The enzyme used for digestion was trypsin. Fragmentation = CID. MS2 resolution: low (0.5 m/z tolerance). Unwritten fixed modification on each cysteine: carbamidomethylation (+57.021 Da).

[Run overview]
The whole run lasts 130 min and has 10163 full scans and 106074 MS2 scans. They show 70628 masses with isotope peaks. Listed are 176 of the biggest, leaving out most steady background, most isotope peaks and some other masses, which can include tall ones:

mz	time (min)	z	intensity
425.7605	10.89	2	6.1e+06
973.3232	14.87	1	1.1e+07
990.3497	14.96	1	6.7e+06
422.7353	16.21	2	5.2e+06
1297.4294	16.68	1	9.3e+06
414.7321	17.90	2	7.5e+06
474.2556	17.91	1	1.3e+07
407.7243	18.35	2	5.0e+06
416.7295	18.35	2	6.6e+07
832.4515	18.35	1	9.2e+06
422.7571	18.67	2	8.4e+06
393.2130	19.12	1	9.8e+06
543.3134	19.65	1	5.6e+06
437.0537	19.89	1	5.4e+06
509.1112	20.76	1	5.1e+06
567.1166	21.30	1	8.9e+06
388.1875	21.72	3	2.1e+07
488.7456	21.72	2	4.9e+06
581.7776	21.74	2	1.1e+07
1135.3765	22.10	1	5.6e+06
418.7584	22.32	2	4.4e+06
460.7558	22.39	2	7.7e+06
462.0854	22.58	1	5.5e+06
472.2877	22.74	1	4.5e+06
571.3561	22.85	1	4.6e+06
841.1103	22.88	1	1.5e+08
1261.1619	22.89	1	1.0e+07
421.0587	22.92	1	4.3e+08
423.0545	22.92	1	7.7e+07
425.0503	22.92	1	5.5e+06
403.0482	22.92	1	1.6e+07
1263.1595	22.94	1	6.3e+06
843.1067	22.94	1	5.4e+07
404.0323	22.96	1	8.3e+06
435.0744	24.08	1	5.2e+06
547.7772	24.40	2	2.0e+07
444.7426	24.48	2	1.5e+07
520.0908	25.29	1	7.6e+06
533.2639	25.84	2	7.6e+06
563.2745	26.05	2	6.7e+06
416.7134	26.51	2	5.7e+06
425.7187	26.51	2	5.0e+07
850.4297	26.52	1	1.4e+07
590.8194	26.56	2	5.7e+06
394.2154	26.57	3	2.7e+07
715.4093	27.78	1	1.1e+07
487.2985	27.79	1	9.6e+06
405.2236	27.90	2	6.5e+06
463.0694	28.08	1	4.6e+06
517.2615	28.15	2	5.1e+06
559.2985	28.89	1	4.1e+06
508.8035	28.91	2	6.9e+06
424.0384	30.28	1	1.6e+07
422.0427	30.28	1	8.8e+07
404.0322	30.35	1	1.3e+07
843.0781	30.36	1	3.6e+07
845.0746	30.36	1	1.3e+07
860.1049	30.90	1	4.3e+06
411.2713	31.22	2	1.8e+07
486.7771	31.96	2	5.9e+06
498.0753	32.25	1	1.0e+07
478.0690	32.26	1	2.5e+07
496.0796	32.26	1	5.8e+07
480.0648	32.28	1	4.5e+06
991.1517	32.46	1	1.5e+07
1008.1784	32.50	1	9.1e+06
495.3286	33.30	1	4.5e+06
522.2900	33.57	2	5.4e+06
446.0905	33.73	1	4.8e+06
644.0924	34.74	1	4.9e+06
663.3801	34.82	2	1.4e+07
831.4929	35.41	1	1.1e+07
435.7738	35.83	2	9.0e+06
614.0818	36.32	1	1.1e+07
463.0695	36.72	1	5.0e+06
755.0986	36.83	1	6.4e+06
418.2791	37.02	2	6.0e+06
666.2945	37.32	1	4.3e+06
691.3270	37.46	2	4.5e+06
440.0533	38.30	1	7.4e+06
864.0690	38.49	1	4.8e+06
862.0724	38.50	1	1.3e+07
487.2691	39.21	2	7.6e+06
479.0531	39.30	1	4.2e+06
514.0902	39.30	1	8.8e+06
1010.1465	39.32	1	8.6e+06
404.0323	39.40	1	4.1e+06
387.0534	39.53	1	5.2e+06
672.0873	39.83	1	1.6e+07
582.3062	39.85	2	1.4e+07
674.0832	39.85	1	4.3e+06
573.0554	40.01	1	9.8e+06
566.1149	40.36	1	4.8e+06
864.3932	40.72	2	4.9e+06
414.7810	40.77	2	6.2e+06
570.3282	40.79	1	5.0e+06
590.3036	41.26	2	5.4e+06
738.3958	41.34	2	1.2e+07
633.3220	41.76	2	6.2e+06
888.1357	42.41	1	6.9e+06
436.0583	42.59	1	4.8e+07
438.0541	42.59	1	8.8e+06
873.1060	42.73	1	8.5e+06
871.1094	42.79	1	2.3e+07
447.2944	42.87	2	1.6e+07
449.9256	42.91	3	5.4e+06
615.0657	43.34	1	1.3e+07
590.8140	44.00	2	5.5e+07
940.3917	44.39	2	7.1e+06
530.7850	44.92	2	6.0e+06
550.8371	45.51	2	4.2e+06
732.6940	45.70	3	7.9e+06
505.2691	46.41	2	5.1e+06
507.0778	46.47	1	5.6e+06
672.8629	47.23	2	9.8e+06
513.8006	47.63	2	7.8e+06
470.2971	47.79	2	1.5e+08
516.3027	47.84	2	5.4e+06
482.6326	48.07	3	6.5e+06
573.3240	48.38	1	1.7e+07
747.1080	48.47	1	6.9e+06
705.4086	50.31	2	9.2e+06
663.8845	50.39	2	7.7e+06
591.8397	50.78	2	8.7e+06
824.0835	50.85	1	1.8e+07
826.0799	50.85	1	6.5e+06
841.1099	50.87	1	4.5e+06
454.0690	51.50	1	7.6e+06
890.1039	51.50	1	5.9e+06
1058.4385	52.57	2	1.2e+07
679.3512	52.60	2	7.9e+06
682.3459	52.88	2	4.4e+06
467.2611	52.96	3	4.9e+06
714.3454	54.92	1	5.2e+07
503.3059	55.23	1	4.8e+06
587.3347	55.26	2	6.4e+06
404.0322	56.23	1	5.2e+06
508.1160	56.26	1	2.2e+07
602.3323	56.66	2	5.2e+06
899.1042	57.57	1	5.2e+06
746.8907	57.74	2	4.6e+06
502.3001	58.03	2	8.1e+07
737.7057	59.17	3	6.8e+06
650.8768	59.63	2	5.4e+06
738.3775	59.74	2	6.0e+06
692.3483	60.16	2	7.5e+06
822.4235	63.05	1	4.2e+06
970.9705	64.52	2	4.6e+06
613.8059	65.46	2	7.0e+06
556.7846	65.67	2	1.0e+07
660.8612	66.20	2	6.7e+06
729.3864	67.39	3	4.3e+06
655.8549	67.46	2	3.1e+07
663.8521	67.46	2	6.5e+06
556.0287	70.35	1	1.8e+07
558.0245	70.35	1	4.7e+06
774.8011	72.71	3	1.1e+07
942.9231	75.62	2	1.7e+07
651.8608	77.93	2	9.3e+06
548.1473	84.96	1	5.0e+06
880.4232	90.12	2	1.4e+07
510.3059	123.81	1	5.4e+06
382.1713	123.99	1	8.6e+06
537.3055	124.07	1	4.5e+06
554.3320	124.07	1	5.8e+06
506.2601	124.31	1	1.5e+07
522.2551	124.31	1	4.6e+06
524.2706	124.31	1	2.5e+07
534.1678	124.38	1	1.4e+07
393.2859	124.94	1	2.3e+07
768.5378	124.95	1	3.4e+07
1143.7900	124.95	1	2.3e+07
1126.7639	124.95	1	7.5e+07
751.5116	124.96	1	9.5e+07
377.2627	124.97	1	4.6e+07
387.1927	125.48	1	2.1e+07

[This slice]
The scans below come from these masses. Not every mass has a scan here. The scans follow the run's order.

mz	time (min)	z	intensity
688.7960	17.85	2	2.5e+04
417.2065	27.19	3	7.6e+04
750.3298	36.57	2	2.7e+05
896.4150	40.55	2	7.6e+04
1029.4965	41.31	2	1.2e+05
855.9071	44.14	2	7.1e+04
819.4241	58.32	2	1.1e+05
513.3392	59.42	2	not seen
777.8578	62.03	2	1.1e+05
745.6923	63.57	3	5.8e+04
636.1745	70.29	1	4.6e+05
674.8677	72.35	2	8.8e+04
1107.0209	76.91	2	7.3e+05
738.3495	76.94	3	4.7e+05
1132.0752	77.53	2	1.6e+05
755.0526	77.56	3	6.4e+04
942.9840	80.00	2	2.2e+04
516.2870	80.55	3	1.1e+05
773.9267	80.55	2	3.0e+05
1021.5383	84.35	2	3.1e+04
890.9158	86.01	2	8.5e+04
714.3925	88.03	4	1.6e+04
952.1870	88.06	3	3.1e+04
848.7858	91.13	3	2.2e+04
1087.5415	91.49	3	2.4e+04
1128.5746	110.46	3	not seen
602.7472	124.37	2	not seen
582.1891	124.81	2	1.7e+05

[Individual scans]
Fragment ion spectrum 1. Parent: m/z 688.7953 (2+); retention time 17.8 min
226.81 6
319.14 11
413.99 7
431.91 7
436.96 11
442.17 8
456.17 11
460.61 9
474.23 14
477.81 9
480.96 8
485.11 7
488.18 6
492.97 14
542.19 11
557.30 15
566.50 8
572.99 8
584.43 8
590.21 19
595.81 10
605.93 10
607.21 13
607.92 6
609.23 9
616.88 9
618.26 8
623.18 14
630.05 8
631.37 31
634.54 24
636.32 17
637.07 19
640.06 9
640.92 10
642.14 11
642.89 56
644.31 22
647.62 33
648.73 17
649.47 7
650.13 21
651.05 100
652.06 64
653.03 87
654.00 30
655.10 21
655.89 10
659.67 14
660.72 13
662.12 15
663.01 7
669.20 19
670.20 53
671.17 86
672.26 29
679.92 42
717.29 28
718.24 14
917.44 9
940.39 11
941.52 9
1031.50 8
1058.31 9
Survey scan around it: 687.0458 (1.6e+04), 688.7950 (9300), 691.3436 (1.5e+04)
Proposed peptides: {"DETNSICTHGSR": "99%"}
Annotation:
- y3, 319.14
- b4-H2O, 442.17
- y4, 456.17
- y5, 557.30
- y11++, 631.37
- b6-H2O, 642.14
- precursor-H2O++, 679.92
- y6, 717.29
- y6 isotope, 718.24
- y8, 917.44
- y9, 1031.50
- b9, 1058.31

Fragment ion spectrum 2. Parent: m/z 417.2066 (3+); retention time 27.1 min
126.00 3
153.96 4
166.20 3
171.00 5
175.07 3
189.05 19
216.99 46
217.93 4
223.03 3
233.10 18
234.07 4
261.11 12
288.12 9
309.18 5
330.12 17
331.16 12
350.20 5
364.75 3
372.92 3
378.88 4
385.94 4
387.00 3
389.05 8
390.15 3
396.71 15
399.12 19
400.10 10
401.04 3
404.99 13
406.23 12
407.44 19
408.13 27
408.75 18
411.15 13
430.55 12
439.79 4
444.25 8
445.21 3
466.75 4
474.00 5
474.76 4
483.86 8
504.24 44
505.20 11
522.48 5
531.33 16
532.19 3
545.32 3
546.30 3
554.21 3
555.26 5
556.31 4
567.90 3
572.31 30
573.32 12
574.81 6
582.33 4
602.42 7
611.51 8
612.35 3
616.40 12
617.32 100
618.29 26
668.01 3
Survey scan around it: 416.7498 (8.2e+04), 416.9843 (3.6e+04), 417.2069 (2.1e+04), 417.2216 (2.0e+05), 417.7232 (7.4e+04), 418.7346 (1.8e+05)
Proposed peptides: no peptide assigned

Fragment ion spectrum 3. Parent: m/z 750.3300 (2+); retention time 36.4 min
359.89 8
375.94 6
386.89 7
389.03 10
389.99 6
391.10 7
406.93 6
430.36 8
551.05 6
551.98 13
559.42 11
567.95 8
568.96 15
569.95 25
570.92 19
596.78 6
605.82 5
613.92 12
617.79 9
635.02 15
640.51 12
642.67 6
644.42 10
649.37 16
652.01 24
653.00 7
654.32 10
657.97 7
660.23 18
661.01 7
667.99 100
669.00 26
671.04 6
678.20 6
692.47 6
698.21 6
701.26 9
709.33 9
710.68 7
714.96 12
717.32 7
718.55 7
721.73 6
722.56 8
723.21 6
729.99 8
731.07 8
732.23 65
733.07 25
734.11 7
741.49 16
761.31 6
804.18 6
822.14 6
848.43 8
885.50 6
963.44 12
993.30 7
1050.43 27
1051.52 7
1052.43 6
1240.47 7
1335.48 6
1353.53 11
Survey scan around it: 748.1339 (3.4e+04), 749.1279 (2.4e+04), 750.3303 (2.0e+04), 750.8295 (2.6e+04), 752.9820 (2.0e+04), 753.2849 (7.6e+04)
Proposed peptides: {"DSSCSDSTTEGLIK": "99%"}
Annotation:
- y4, 430.36
- y5, 559.42
- y11++, 605.82
- y12++, 649.37
- b6, 652.01
- b6 isotope, 653.00
- y6, 660.23
- precursor-H2O++, 741.49
- y7, 761.31
- b8-H2O, 822.14
- y8, 848.43
- y9, 963.44
- y10, 1050.43
- y10 isotope, 1051.52
- b12, 1240.47
- b13-H2O, 1335.48
- b13, 1353.53

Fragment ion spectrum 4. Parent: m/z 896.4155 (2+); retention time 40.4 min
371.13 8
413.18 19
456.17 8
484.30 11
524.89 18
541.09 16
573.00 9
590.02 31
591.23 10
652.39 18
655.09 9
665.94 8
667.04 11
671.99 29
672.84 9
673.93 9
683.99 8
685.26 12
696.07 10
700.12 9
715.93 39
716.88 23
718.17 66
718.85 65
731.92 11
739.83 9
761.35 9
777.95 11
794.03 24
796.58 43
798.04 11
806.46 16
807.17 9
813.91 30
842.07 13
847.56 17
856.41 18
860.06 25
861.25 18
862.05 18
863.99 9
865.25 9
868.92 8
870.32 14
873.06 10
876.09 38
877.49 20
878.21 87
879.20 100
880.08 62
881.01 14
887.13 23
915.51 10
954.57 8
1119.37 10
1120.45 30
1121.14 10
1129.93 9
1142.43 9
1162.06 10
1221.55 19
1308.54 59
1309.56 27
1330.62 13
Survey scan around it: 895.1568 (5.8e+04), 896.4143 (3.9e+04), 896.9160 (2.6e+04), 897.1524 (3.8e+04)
Proposed peptides: {"AEIGISDNDAGSAESVEK": "99%"}
Annotation:
- b4, 371.13
- a5, 456.17
- b5, 484.30
- y13++, 655.09
- y15++, 739.83
- y16++, 796.58
- y8, 806.46
- y9, 877.49
- b9, 915.51
- y12, 1221.55
- y13, 1308.54
- y13 isotope, 1309.56
- b14, 1330.62

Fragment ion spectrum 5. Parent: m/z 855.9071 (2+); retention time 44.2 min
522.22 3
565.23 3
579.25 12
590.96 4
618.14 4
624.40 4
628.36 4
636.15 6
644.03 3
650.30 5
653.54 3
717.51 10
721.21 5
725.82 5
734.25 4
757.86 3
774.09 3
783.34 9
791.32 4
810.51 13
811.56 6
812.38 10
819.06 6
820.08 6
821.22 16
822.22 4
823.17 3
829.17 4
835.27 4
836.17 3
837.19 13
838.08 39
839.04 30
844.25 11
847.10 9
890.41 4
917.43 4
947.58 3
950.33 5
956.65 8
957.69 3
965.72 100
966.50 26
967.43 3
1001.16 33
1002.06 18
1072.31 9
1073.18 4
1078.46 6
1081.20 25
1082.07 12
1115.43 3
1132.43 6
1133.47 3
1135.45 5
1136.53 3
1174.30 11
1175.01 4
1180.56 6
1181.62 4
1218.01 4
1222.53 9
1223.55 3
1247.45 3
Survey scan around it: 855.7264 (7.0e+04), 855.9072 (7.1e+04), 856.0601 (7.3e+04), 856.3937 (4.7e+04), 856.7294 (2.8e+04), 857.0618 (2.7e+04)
Proposed peptides: {"FLVESGGAEGNAGPSYR": "90%"}
Annotation:
- y4, 522.22
- y5, 579.25
- y6, 650.30
- y8, 821.22
- y8 isotope, 822.22
- precursor-H2O++, 847.10
- b9, 890.41
- b10, 947.58
- y9, 950.33
- y11, 1078.46
- b12-NH3, 1115.43
- b12, 1132.43
- b12 isotope, 1133.47
- y12, 1135.45
- y12 isotope, 1136.53
- y13, 1222.53
- y13 isotope, 1223.55

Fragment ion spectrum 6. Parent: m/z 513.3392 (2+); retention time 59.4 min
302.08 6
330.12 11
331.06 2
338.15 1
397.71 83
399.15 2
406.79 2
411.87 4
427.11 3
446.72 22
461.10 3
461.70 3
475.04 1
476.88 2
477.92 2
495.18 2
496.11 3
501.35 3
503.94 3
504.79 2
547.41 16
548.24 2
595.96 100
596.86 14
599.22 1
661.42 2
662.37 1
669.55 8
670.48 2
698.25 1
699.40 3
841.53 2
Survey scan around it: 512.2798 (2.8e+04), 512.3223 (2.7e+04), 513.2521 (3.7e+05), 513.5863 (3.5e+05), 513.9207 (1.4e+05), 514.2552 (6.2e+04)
Proposed peptides: {"LAAAGIVGILK": "80%", "anything else": "20%"}
Annotation:
- y7, 699.40
- y9, 841.53

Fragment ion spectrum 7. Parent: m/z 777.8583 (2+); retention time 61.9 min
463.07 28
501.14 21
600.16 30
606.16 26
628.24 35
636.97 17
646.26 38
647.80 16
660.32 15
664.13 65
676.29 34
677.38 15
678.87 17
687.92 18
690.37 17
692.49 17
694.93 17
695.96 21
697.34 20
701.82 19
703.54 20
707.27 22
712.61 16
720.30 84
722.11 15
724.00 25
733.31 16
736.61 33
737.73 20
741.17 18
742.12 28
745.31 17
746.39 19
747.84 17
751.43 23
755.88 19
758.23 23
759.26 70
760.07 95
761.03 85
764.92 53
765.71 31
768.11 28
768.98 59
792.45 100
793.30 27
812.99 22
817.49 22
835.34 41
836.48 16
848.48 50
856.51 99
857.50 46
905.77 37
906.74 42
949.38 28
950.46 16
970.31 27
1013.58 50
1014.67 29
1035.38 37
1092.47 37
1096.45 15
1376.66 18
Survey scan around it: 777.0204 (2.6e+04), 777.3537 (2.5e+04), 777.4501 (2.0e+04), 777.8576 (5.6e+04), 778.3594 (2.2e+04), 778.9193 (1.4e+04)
Proposed peptides: {"ITDEFTGAGSIGQVC": "90%"}
Annotation:
- y4, 463.07
- b5, 606.16
- b6, 707.27
- y7, 720.30
- b7-H2O, 746.39
- precursor-H2O++, 768.98
- b8-H2O, 817.49
- b8, 835.34
- b8 isotope, 836.48
- y9, 848.48
- y10, 949.38
- y10 isotope, 950.46
- b11, 1092.47
- y11, 1096.45
- b14, 1376.66

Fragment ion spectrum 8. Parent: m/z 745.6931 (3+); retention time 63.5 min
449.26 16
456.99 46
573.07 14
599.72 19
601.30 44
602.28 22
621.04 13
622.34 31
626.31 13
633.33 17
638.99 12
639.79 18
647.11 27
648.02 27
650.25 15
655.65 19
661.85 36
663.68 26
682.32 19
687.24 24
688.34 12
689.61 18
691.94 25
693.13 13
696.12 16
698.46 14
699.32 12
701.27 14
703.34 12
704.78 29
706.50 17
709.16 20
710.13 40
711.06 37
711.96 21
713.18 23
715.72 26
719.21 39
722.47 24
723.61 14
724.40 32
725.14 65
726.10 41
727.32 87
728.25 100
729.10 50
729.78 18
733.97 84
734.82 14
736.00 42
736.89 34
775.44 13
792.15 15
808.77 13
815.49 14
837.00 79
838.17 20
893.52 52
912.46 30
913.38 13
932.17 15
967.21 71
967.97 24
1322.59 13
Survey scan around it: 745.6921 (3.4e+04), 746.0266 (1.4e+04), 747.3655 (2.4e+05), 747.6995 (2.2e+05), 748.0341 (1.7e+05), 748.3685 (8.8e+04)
Proposed peptides: {"WDFISEEEGKTPDVPSEIR selected as M+1": "90%"}
Annotation:
- b3, 449.26
- y8++, 456.99
- y11++, 599.72
- y5, 601.30
- y5 isotope, 602.28
- b11++, 661.85
- y6-H2O, 682.32
- b12++, 710.13
- y7, 815.49
- y15++, 837.00
- y16++, 893.52
- y8, 912.46
- y8 isotope, 913.38
- y17++, 967.21
- b11, 1322.59

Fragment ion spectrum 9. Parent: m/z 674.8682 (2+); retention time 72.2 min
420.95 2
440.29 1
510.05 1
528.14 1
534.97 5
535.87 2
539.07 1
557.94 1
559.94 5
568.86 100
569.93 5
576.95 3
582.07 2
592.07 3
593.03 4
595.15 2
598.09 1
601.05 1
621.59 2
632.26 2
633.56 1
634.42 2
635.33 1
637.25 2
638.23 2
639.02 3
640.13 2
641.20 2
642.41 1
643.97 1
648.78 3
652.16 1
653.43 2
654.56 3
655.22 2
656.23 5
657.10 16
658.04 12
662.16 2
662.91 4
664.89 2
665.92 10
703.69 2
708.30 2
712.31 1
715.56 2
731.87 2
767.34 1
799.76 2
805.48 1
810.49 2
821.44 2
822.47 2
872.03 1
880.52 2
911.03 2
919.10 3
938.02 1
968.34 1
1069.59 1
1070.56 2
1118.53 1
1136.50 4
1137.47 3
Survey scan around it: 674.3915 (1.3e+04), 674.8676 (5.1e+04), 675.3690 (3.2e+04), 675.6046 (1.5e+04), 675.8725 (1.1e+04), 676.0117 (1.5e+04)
Proposed peptides: {"LVPAGTLDLFM(ox)R": "99%"}
Annotation:
- y10++, 568.86
- y4, 582.07
- precursor-H2O++, 665.92
- y6, 810.49
- y10, 1136.50
- y10 isotope, 1137.47

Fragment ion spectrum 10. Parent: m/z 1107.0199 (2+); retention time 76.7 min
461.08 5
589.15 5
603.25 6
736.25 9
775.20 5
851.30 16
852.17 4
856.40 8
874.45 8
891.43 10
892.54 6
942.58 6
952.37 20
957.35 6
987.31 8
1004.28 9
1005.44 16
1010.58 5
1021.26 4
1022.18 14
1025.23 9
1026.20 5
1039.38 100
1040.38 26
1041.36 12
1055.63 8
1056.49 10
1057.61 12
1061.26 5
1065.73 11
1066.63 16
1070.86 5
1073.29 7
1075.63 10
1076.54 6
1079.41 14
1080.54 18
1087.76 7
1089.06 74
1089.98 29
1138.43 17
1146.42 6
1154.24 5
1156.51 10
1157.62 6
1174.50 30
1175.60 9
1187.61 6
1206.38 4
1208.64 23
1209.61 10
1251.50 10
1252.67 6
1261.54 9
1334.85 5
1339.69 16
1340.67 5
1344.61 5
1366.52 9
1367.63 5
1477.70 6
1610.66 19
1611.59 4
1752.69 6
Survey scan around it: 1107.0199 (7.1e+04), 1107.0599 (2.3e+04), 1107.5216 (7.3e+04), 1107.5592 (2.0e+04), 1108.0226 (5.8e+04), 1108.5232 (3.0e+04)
Proposed peptides: {"GILGYVDEDLVSTDFQGDNR": "99%"}
Annotation:
- y4, 461.08
- y5, 589.15
- b6, 603.25
- y6, 736.25
- y7, 851.30
- y7 isotope, 852.17
- y8, 952.37
- y18++, 1022.18
- y9, 1039.38
- y9 isotope, 1040.38
- y10, 1138.43
- b11-H2O, 1156.51
- b11-H2O isotope, 1157.62
- b11, 1174.50
- b11 isotope, 1175.60
- y11, 1251.50
- y11 isotope, 1252.67
- b12, 1261.54
- b13-H2O, 1344.61
- y12, 1366.52
- y12 isotope, 1367.63
- b14, 1477.70
- y14, 1610.66
- y14 isotope, 1611.59
- b16, 1752.69

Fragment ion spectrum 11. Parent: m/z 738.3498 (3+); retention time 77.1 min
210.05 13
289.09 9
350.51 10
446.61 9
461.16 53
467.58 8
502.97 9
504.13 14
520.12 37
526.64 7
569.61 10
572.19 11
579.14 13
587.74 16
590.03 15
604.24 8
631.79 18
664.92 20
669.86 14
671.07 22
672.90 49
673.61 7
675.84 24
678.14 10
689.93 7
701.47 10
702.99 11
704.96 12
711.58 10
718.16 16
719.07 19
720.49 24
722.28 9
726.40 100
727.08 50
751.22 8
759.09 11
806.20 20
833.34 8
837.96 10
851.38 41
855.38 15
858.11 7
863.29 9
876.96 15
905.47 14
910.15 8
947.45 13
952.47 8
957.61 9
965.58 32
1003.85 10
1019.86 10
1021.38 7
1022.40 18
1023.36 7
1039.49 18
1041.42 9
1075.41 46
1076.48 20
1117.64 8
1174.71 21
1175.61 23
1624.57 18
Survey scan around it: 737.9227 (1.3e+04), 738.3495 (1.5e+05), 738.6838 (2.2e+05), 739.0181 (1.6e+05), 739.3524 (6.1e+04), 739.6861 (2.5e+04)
The same neutral mass as scan 10, at another charge and at about the same time. The peaks in common include that scan's b11, y4, y7, y8 and y9.
Proposed peptides: {"GILGYVDEDLVSTDFQGDNR": "99%"}
Annotation:
- y2, 289.09
- y4, 461.16
- b5, 504.13
- y9++, 520.12
- y10++, 569.61
- y5-NH3, 572.19
- b11++, 587.74
- b12++, 631.79
- b13-H2O++, 672.90
- b7 or y6-H2O, 718.16
- y14++, 806.20
- y7-H2O, 833.34
- y7, 851.38
- y15++, 855.38
- b16++, 876.96
- b17++, 905.47
- y8, 952.47
- y17++, 965.58
- b19++, 1019.86
- y9-H2O, 1021.38
- y9-NH3 or y18++, 1022.40
- y9, 1039.49
- b10, 1075.41
- b10 isotope, 1076.48
- b11, 1174.71
- b15, 1624.57

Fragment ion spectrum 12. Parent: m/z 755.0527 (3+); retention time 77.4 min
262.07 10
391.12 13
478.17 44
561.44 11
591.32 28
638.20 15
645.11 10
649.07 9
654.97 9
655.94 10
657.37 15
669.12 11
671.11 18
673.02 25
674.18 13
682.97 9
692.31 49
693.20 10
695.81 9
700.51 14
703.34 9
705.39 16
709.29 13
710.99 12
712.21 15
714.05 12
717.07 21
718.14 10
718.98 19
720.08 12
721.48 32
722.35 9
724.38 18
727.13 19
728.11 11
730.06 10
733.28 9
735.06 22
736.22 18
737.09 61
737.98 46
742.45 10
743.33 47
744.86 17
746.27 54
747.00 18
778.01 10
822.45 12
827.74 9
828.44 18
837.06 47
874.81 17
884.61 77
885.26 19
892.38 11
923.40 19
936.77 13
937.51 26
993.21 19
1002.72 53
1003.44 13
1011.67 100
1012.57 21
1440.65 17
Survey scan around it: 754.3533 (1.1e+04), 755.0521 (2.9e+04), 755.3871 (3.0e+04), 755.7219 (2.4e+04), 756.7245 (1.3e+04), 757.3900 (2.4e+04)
Proposed peptides: {"LQPLGEALTFEDGSLTLSESR": "99%"}
Annotation:
- y2, 262.07
- y3, 391.12
- y4, 478.17
- y5, 591.32
- b6, 638.20
- y12++, 671.11
- y6, 692.31
- y6 isotope, 693.20
- b7, 709.29
- y13++, 721.48
- b14++, 730.06
- y14++, 778.01
- b8, 822.45
- b16++, 837.06
- b17-H2O++, 884.61
- y8, 892.38
- b9, 923.40
- y19++, 1011.67
- b14-H2O, 1440.65

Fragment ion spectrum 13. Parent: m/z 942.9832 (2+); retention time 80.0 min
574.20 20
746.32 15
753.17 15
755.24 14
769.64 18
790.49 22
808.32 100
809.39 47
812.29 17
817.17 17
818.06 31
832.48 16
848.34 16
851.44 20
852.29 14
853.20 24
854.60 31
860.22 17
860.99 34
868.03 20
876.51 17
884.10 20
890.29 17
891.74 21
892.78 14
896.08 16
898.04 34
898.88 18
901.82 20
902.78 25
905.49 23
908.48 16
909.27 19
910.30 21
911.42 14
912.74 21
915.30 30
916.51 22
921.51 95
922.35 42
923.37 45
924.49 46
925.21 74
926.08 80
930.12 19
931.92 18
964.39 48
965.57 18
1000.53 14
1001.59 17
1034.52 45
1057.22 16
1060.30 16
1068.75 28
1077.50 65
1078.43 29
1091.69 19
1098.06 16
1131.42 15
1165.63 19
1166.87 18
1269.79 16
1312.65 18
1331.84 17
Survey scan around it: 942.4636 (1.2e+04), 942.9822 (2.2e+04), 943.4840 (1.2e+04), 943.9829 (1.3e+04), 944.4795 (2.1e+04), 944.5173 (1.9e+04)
Proposed peptides: {"LAMQEFMILPTGATSFK": "90%"}
Annotation:
- y8, 808.32
- y8 isotope, 809.39
- y9, 921.51
- y9 isotope, 922.35
- b8, 964.39
- b8 isotope, 965.57
- y10, 1034.52
- b9, 1077.50
- b9 isotope, 1078.43
- y11, 1165.63
- y12, 1312.65

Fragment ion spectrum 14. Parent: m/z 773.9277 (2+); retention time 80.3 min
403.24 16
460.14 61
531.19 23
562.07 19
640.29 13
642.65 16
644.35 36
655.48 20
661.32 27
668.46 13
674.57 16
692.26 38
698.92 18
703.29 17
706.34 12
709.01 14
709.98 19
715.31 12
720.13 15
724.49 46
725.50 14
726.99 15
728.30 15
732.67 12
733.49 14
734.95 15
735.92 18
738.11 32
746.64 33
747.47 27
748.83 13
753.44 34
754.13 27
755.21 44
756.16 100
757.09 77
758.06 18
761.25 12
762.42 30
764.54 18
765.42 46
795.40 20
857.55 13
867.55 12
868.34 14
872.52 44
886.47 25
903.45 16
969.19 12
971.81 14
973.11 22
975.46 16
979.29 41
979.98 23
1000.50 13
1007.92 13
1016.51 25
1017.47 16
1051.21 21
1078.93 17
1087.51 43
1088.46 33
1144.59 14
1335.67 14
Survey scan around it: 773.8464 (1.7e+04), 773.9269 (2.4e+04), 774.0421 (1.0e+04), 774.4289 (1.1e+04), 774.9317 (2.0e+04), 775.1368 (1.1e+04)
Proposed peptides: {"YLAAELLELAGNAAK": "25%", "YLAAEILELAGNAAK": "25%", "anything else": "50%"}
These differ only by I and L, which have the same mass.
Annotation, taking the likeliest candidate:
- y4, 403.24
- y5, 460.14
- y6, 531.19
- y7, 644.35
- b6, 661.32
- y14++, 692.26
- y9, 886.47
- b8, 903.45
- b9, 1016.51
- b9 isotope, 1017.47
- b10, 1087.51
- b10 isotope, 1088.46
- b11, 1144.59

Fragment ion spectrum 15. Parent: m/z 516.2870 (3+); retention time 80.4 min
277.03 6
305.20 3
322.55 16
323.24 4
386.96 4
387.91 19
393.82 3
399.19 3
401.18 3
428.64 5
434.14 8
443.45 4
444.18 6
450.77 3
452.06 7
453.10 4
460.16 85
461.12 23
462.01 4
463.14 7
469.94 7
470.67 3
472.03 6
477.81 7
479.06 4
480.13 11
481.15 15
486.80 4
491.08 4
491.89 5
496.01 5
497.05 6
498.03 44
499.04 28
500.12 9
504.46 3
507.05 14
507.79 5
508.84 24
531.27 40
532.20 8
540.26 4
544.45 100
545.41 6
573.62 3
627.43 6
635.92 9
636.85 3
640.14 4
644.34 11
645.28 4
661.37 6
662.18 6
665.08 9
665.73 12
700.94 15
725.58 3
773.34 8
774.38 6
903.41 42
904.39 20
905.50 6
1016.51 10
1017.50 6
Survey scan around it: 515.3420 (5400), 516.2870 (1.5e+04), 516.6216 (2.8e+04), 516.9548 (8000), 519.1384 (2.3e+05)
Proposed peptides: {"YLAAELLELAGNAAK": "50%", "YLAAEILELAGNAAK": "50%"}
These differ only by I and L, which have the same mass.
Annotation, taking the likeliest candidate:
- b2, 277.03
- y7++, 322.55
- b7++, 387.91
- b4-H2O, 401.18
- y5, 460.16
- y5 isotope, 461.12
- b9++, 508.84
- y6, 531.27
- y6 isotope, 532.20
- b10++, 544.45
- y13++, 635.92
- y7, 644.34
- y7 isotope, 645.28
- b6, 661.37
- b13++, 665.73
- b14++, 700.94
- y8, 773.34
- b8, 903.41
- b8 isotope, 904.39
- b9, 1016.51
- b9 isotope, 1017.50

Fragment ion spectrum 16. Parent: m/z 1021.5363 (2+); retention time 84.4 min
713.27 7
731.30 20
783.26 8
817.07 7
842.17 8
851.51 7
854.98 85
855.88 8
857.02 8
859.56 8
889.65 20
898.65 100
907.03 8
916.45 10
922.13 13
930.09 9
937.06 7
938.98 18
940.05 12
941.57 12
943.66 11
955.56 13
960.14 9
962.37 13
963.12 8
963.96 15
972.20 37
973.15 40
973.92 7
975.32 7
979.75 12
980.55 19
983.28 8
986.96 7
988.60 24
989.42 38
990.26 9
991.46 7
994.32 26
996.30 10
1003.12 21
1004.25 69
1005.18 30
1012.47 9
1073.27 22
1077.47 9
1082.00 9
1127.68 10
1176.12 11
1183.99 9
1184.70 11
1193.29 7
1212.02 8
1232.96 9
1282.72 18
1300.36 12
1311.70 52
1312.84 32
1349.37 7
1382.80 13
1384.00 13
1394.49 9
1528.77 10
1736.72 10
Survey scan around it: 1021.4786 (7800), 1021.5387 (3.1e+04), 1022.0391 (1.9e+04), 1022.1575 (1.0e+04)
Proposed peptides: {"VFSPNDAPLLEEDLEILK": "99%"}
Annotation:
- b7-H2O, 713.27
- b7, 731.30
- y15++, 854.98
- y7, 859.56
- y16++, 898.65
- b9, 941.57
- y17++, 972.20
- y8, 988.60
- precursor-H2O++, 1012.47
- y11, 1311.70
- y11 isotope, 1312.84
- y12, 1382.80

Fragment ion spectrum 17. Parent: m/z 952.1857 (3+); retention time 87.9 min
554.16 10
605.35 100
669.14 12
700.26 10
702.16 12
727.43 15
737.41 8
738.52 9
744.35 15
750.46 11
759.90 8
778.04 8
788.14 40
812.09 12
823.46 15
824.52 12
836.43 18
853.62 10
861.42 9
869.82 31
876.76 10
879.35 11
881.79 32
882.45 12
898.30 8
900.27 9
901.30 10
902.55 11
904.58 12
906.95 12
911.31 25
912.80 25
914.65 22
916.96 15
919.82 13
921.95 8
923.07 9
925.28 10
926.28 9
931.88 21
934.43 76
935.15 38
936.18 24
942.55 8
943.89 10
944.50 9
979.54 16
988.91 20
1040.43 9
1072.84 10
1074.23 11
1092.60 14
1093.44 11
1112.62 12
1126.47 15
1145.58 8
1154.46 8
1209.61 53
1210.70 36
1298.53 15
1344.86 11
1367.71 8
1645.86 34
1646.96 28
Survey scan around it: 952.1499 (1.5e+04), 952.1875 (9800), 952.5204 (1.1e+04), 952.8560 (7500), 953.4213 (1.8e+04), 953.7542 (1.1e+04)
Proposed peptides: {"SGVPNALVVAALDPAAAGAPPALSPEPVFR": "90%"}
Annotation:
- y11++, 605.35
- b8, 738.52
- y6, 744.35
- b17-H2O++, 750.46
- b17++, 759.90
- b18++, 788.14
- b19++, 823.46
- y18++, 881.79
- y8, 944.50
- b11, 979.54
- b12, 1092.60
- b12 isotope, 1093.44
- y10, 1112.62
- y11, 1209.61
- y11 isotope, 1210.70
- b19, 1645.86
- b19 isotope, 1646.96

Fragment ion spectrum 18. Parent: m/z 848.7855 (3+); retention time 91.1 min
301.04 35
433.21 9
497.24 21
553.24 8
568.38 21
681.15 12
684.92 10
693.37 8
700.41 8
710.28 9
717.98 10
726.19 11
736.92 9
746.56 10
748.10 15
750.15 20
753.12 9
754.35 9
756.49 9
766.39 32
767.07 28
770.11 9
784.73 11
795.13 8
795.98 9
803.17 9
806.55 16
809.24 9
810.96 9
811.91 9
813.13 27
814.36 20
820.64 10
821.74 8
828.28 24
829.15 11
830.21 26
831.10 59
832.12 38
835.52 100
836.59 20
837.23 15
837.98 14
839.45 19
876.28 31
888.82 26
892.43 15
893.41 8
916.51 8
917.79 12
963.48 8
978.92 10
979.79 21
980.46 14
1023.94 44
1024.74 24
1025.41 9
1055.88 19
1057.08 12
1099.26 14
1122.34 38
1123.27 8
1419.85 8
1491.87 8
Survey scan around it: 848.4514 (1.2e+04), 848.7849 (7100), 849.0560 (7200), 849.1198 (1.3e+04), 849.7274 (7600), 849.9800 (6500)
Proposed peptides: {"TTMVPAFQSLETIAGEVSIAPVPGK selected as M+1": "90%"}
Annotation:
- y3, 301.04
- b4, 433.21
- y5, 497.24
- y6, 568.38
- y7, 681.15
- b13++, 710.28
- b14-H2O++, 736.92
- b7, 748.10
- b8, 876.28
- b17++, 888.82
- b20++, 1023.94
- y21++, 1055.88
- b22++, 1122.34
- b13, 1419.85

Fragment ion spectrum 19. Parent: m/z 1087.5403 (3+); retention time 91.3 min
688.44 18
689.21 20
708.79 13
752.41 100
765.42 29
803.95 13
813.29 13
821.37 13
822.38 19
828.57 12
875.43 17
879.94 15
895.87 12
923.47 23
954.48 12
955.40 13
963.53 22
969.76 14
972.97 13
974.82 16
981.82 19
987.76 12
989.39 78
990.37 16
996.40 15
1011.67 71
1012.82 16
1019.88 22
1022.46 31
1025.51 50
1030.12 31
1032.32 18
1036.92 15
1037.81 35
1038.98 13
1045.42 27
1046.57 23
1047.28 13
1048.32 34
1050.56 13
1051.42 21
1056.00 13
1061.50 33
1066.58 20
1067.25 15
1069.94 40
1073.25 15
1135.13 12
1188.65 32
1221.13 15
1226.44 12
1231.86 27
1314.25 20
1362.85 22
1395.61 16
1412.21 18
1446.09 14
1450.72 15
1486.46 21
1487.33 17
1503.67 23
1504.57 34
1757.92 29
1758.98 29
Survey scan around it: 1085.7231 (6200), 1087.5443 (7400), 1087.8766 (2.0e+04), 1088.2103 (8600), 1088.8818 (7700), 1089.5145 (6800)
Proposed peptides: {"LDPLGLEQRPVPDVLDPAFYGFSESDLDR": "90%"}
Annotation:
- y13++, 752.41
- b14++, 765.42
- y7, 821.37
- b15++, 822.38
- b16++, 879.94
- b18++, 963.53
- y27+++, 1011.67
- b9 or y18++, 1022.46
- y9, 1025.51
- b19++, 1036.92
- y10, 1188.65
- b27++, 1486.46
- y13, 1503.67
- b16, 1757.92
- b16 isotope, 1758.98

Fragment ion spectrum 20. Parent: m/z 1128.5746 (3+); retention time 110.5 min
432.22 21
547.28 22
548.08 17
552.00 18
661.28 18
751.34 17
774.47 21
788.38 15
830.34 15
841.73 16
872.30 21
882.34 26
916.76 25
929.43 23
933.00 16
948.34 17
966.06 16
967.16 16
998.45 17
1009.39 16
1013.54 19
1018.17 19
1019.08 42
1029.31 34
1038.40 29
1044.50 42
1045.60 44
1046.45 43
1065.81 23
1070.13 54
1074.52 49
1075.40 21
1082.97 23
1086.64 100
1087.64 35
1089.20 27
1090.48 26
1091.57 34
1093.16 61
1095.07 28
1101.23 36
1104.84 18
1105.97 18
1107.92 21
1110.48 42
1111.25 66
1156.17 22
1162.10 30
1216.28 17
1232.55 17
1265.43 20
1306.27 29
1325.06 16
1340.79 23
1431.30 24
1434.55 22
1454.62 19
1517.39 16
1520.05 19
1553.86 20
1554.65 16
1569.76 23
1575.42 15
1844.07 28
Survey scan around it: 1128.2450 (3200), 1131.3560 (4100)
Proposed peptides: {"SDALACTEAGIYSLTPLSYILVDGVLIDGEAR selected as M+1": "90%"}
Annotation:
- y4, 432.22
- y5, 547.28
- b8-H2O, 830.34
- y8, 872.30
- b17++, 882.34
- y9, 929.43
- a10, 948.34
- y18++, 966.06
- b19-H2O++, 998.45
- y19-H2O++, 1013.54
- y10, 1044.50
- y23++, 1232.55
- b14-H2O, 1434.55
- b15, 1553.86
- b30++, 1569.76

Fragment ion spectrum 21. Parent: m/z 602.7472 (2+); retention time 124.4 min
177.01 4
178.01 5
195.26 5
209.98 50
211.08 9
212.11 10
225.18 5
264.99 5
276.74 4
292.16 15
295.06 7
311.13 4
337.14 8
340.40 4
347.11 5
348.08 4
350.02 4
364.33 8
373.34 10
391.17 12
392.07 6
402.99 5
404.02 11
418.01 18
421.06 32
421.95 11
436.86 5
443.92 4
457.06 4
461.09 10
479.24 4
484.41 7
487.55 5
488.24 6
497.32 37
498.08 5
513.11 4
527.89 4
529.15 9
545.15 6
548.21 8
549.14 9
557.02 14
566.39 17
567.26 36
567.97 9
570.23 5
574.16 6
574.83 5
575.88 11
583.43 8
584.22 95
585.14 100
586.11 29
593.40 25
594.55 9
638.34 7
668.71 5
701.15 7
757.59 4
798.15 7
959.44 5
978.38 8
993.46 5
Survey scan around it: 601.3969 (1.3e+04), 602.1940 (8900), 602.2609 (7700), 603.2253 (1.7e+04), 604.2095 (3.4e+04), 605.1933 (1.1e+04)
Proposed peptides: unidentified

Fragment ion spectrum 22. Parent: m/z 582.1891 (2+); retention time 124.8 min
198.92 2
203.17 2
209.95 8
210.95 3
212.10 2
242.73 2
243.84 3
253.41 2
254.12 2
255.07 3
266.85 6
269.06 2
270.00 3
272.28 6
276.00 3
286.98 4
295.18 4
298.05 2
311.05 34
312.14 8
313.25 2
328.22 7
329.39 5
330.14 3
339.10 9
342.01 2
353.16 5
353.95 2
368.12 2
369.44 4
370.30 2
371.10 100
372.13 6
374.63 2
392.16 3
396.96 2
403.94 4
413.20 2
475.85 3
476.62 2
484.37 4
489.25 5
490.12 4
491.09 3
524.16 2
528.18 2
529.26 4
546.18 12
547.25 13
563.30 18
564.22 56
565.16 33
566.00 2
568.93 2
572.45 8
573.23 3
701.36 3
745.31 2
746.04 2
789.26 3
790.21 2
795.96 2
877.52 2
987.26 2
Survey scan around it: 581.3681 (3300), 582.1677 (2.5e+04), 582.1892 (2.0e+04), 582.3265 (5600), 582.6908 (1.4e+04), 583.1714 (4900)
Proposed peptides: unassigned

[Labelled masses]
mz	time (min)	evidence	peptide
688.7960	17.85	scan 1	DETNSICTHGSR
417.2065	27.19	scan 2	unassigned
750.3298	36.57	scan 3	DSSCSDSTTEGLIK
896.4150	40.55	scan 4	AEIGISDNDAGSAESVEK
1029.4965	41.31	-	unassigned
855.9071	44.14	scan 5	FLVESGGAEGNAGPSYR
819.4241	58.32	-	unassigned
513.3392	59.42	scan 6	LAAAGIVGILK (uncertain)
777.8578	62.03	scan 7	ITDEFTGAGSIGQVC
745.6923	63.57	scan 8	WDFISEEEGKTPDVPSEIR selected as M+1
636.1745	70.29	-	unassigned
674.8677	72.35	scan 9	LVPAGTLDLFM(ox)R
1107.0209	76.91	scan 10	GILGYVDEDLVSTDFQGDNR
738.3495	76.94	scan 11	GILGYVDEDLVSTDFQGDNR
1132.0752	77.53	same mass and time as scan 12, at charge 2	LQPLGEALTFEDGSLTLSESR
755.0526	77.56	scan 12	LQPLGEALTFEDGSLTLSESR
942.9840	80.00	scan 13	LAMQEFMILPTGATSFK
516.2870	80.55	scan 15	YLAAELLELAGNAAK (I or L uncertain)
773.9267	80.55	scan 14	YLAAELLELAGNAAK (only a guess)
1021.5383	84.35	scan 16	VFSPNDAPLLEEDLEILK
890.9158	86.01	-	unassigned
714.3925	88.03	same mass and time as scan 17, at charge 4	SGVPNALVVAALDPAAAGAPPALSPEPVFR
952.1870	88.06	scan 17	SGVPNALVVAALDPAAAGAPPALSPEPVFR
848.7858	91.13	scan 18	TTMVPAFQSLETIAGEVSIAPVPGK selected as M+1
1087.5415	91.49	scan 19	LDPLGLEQRPVPDVLDPAFYGFSESDLDR
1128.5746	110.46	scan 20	SDALACTEAGIYSLTPLSYILVDGVLIDGEAR selected as M+1
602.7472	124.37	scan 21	unassigned
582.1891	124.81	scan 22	unassigned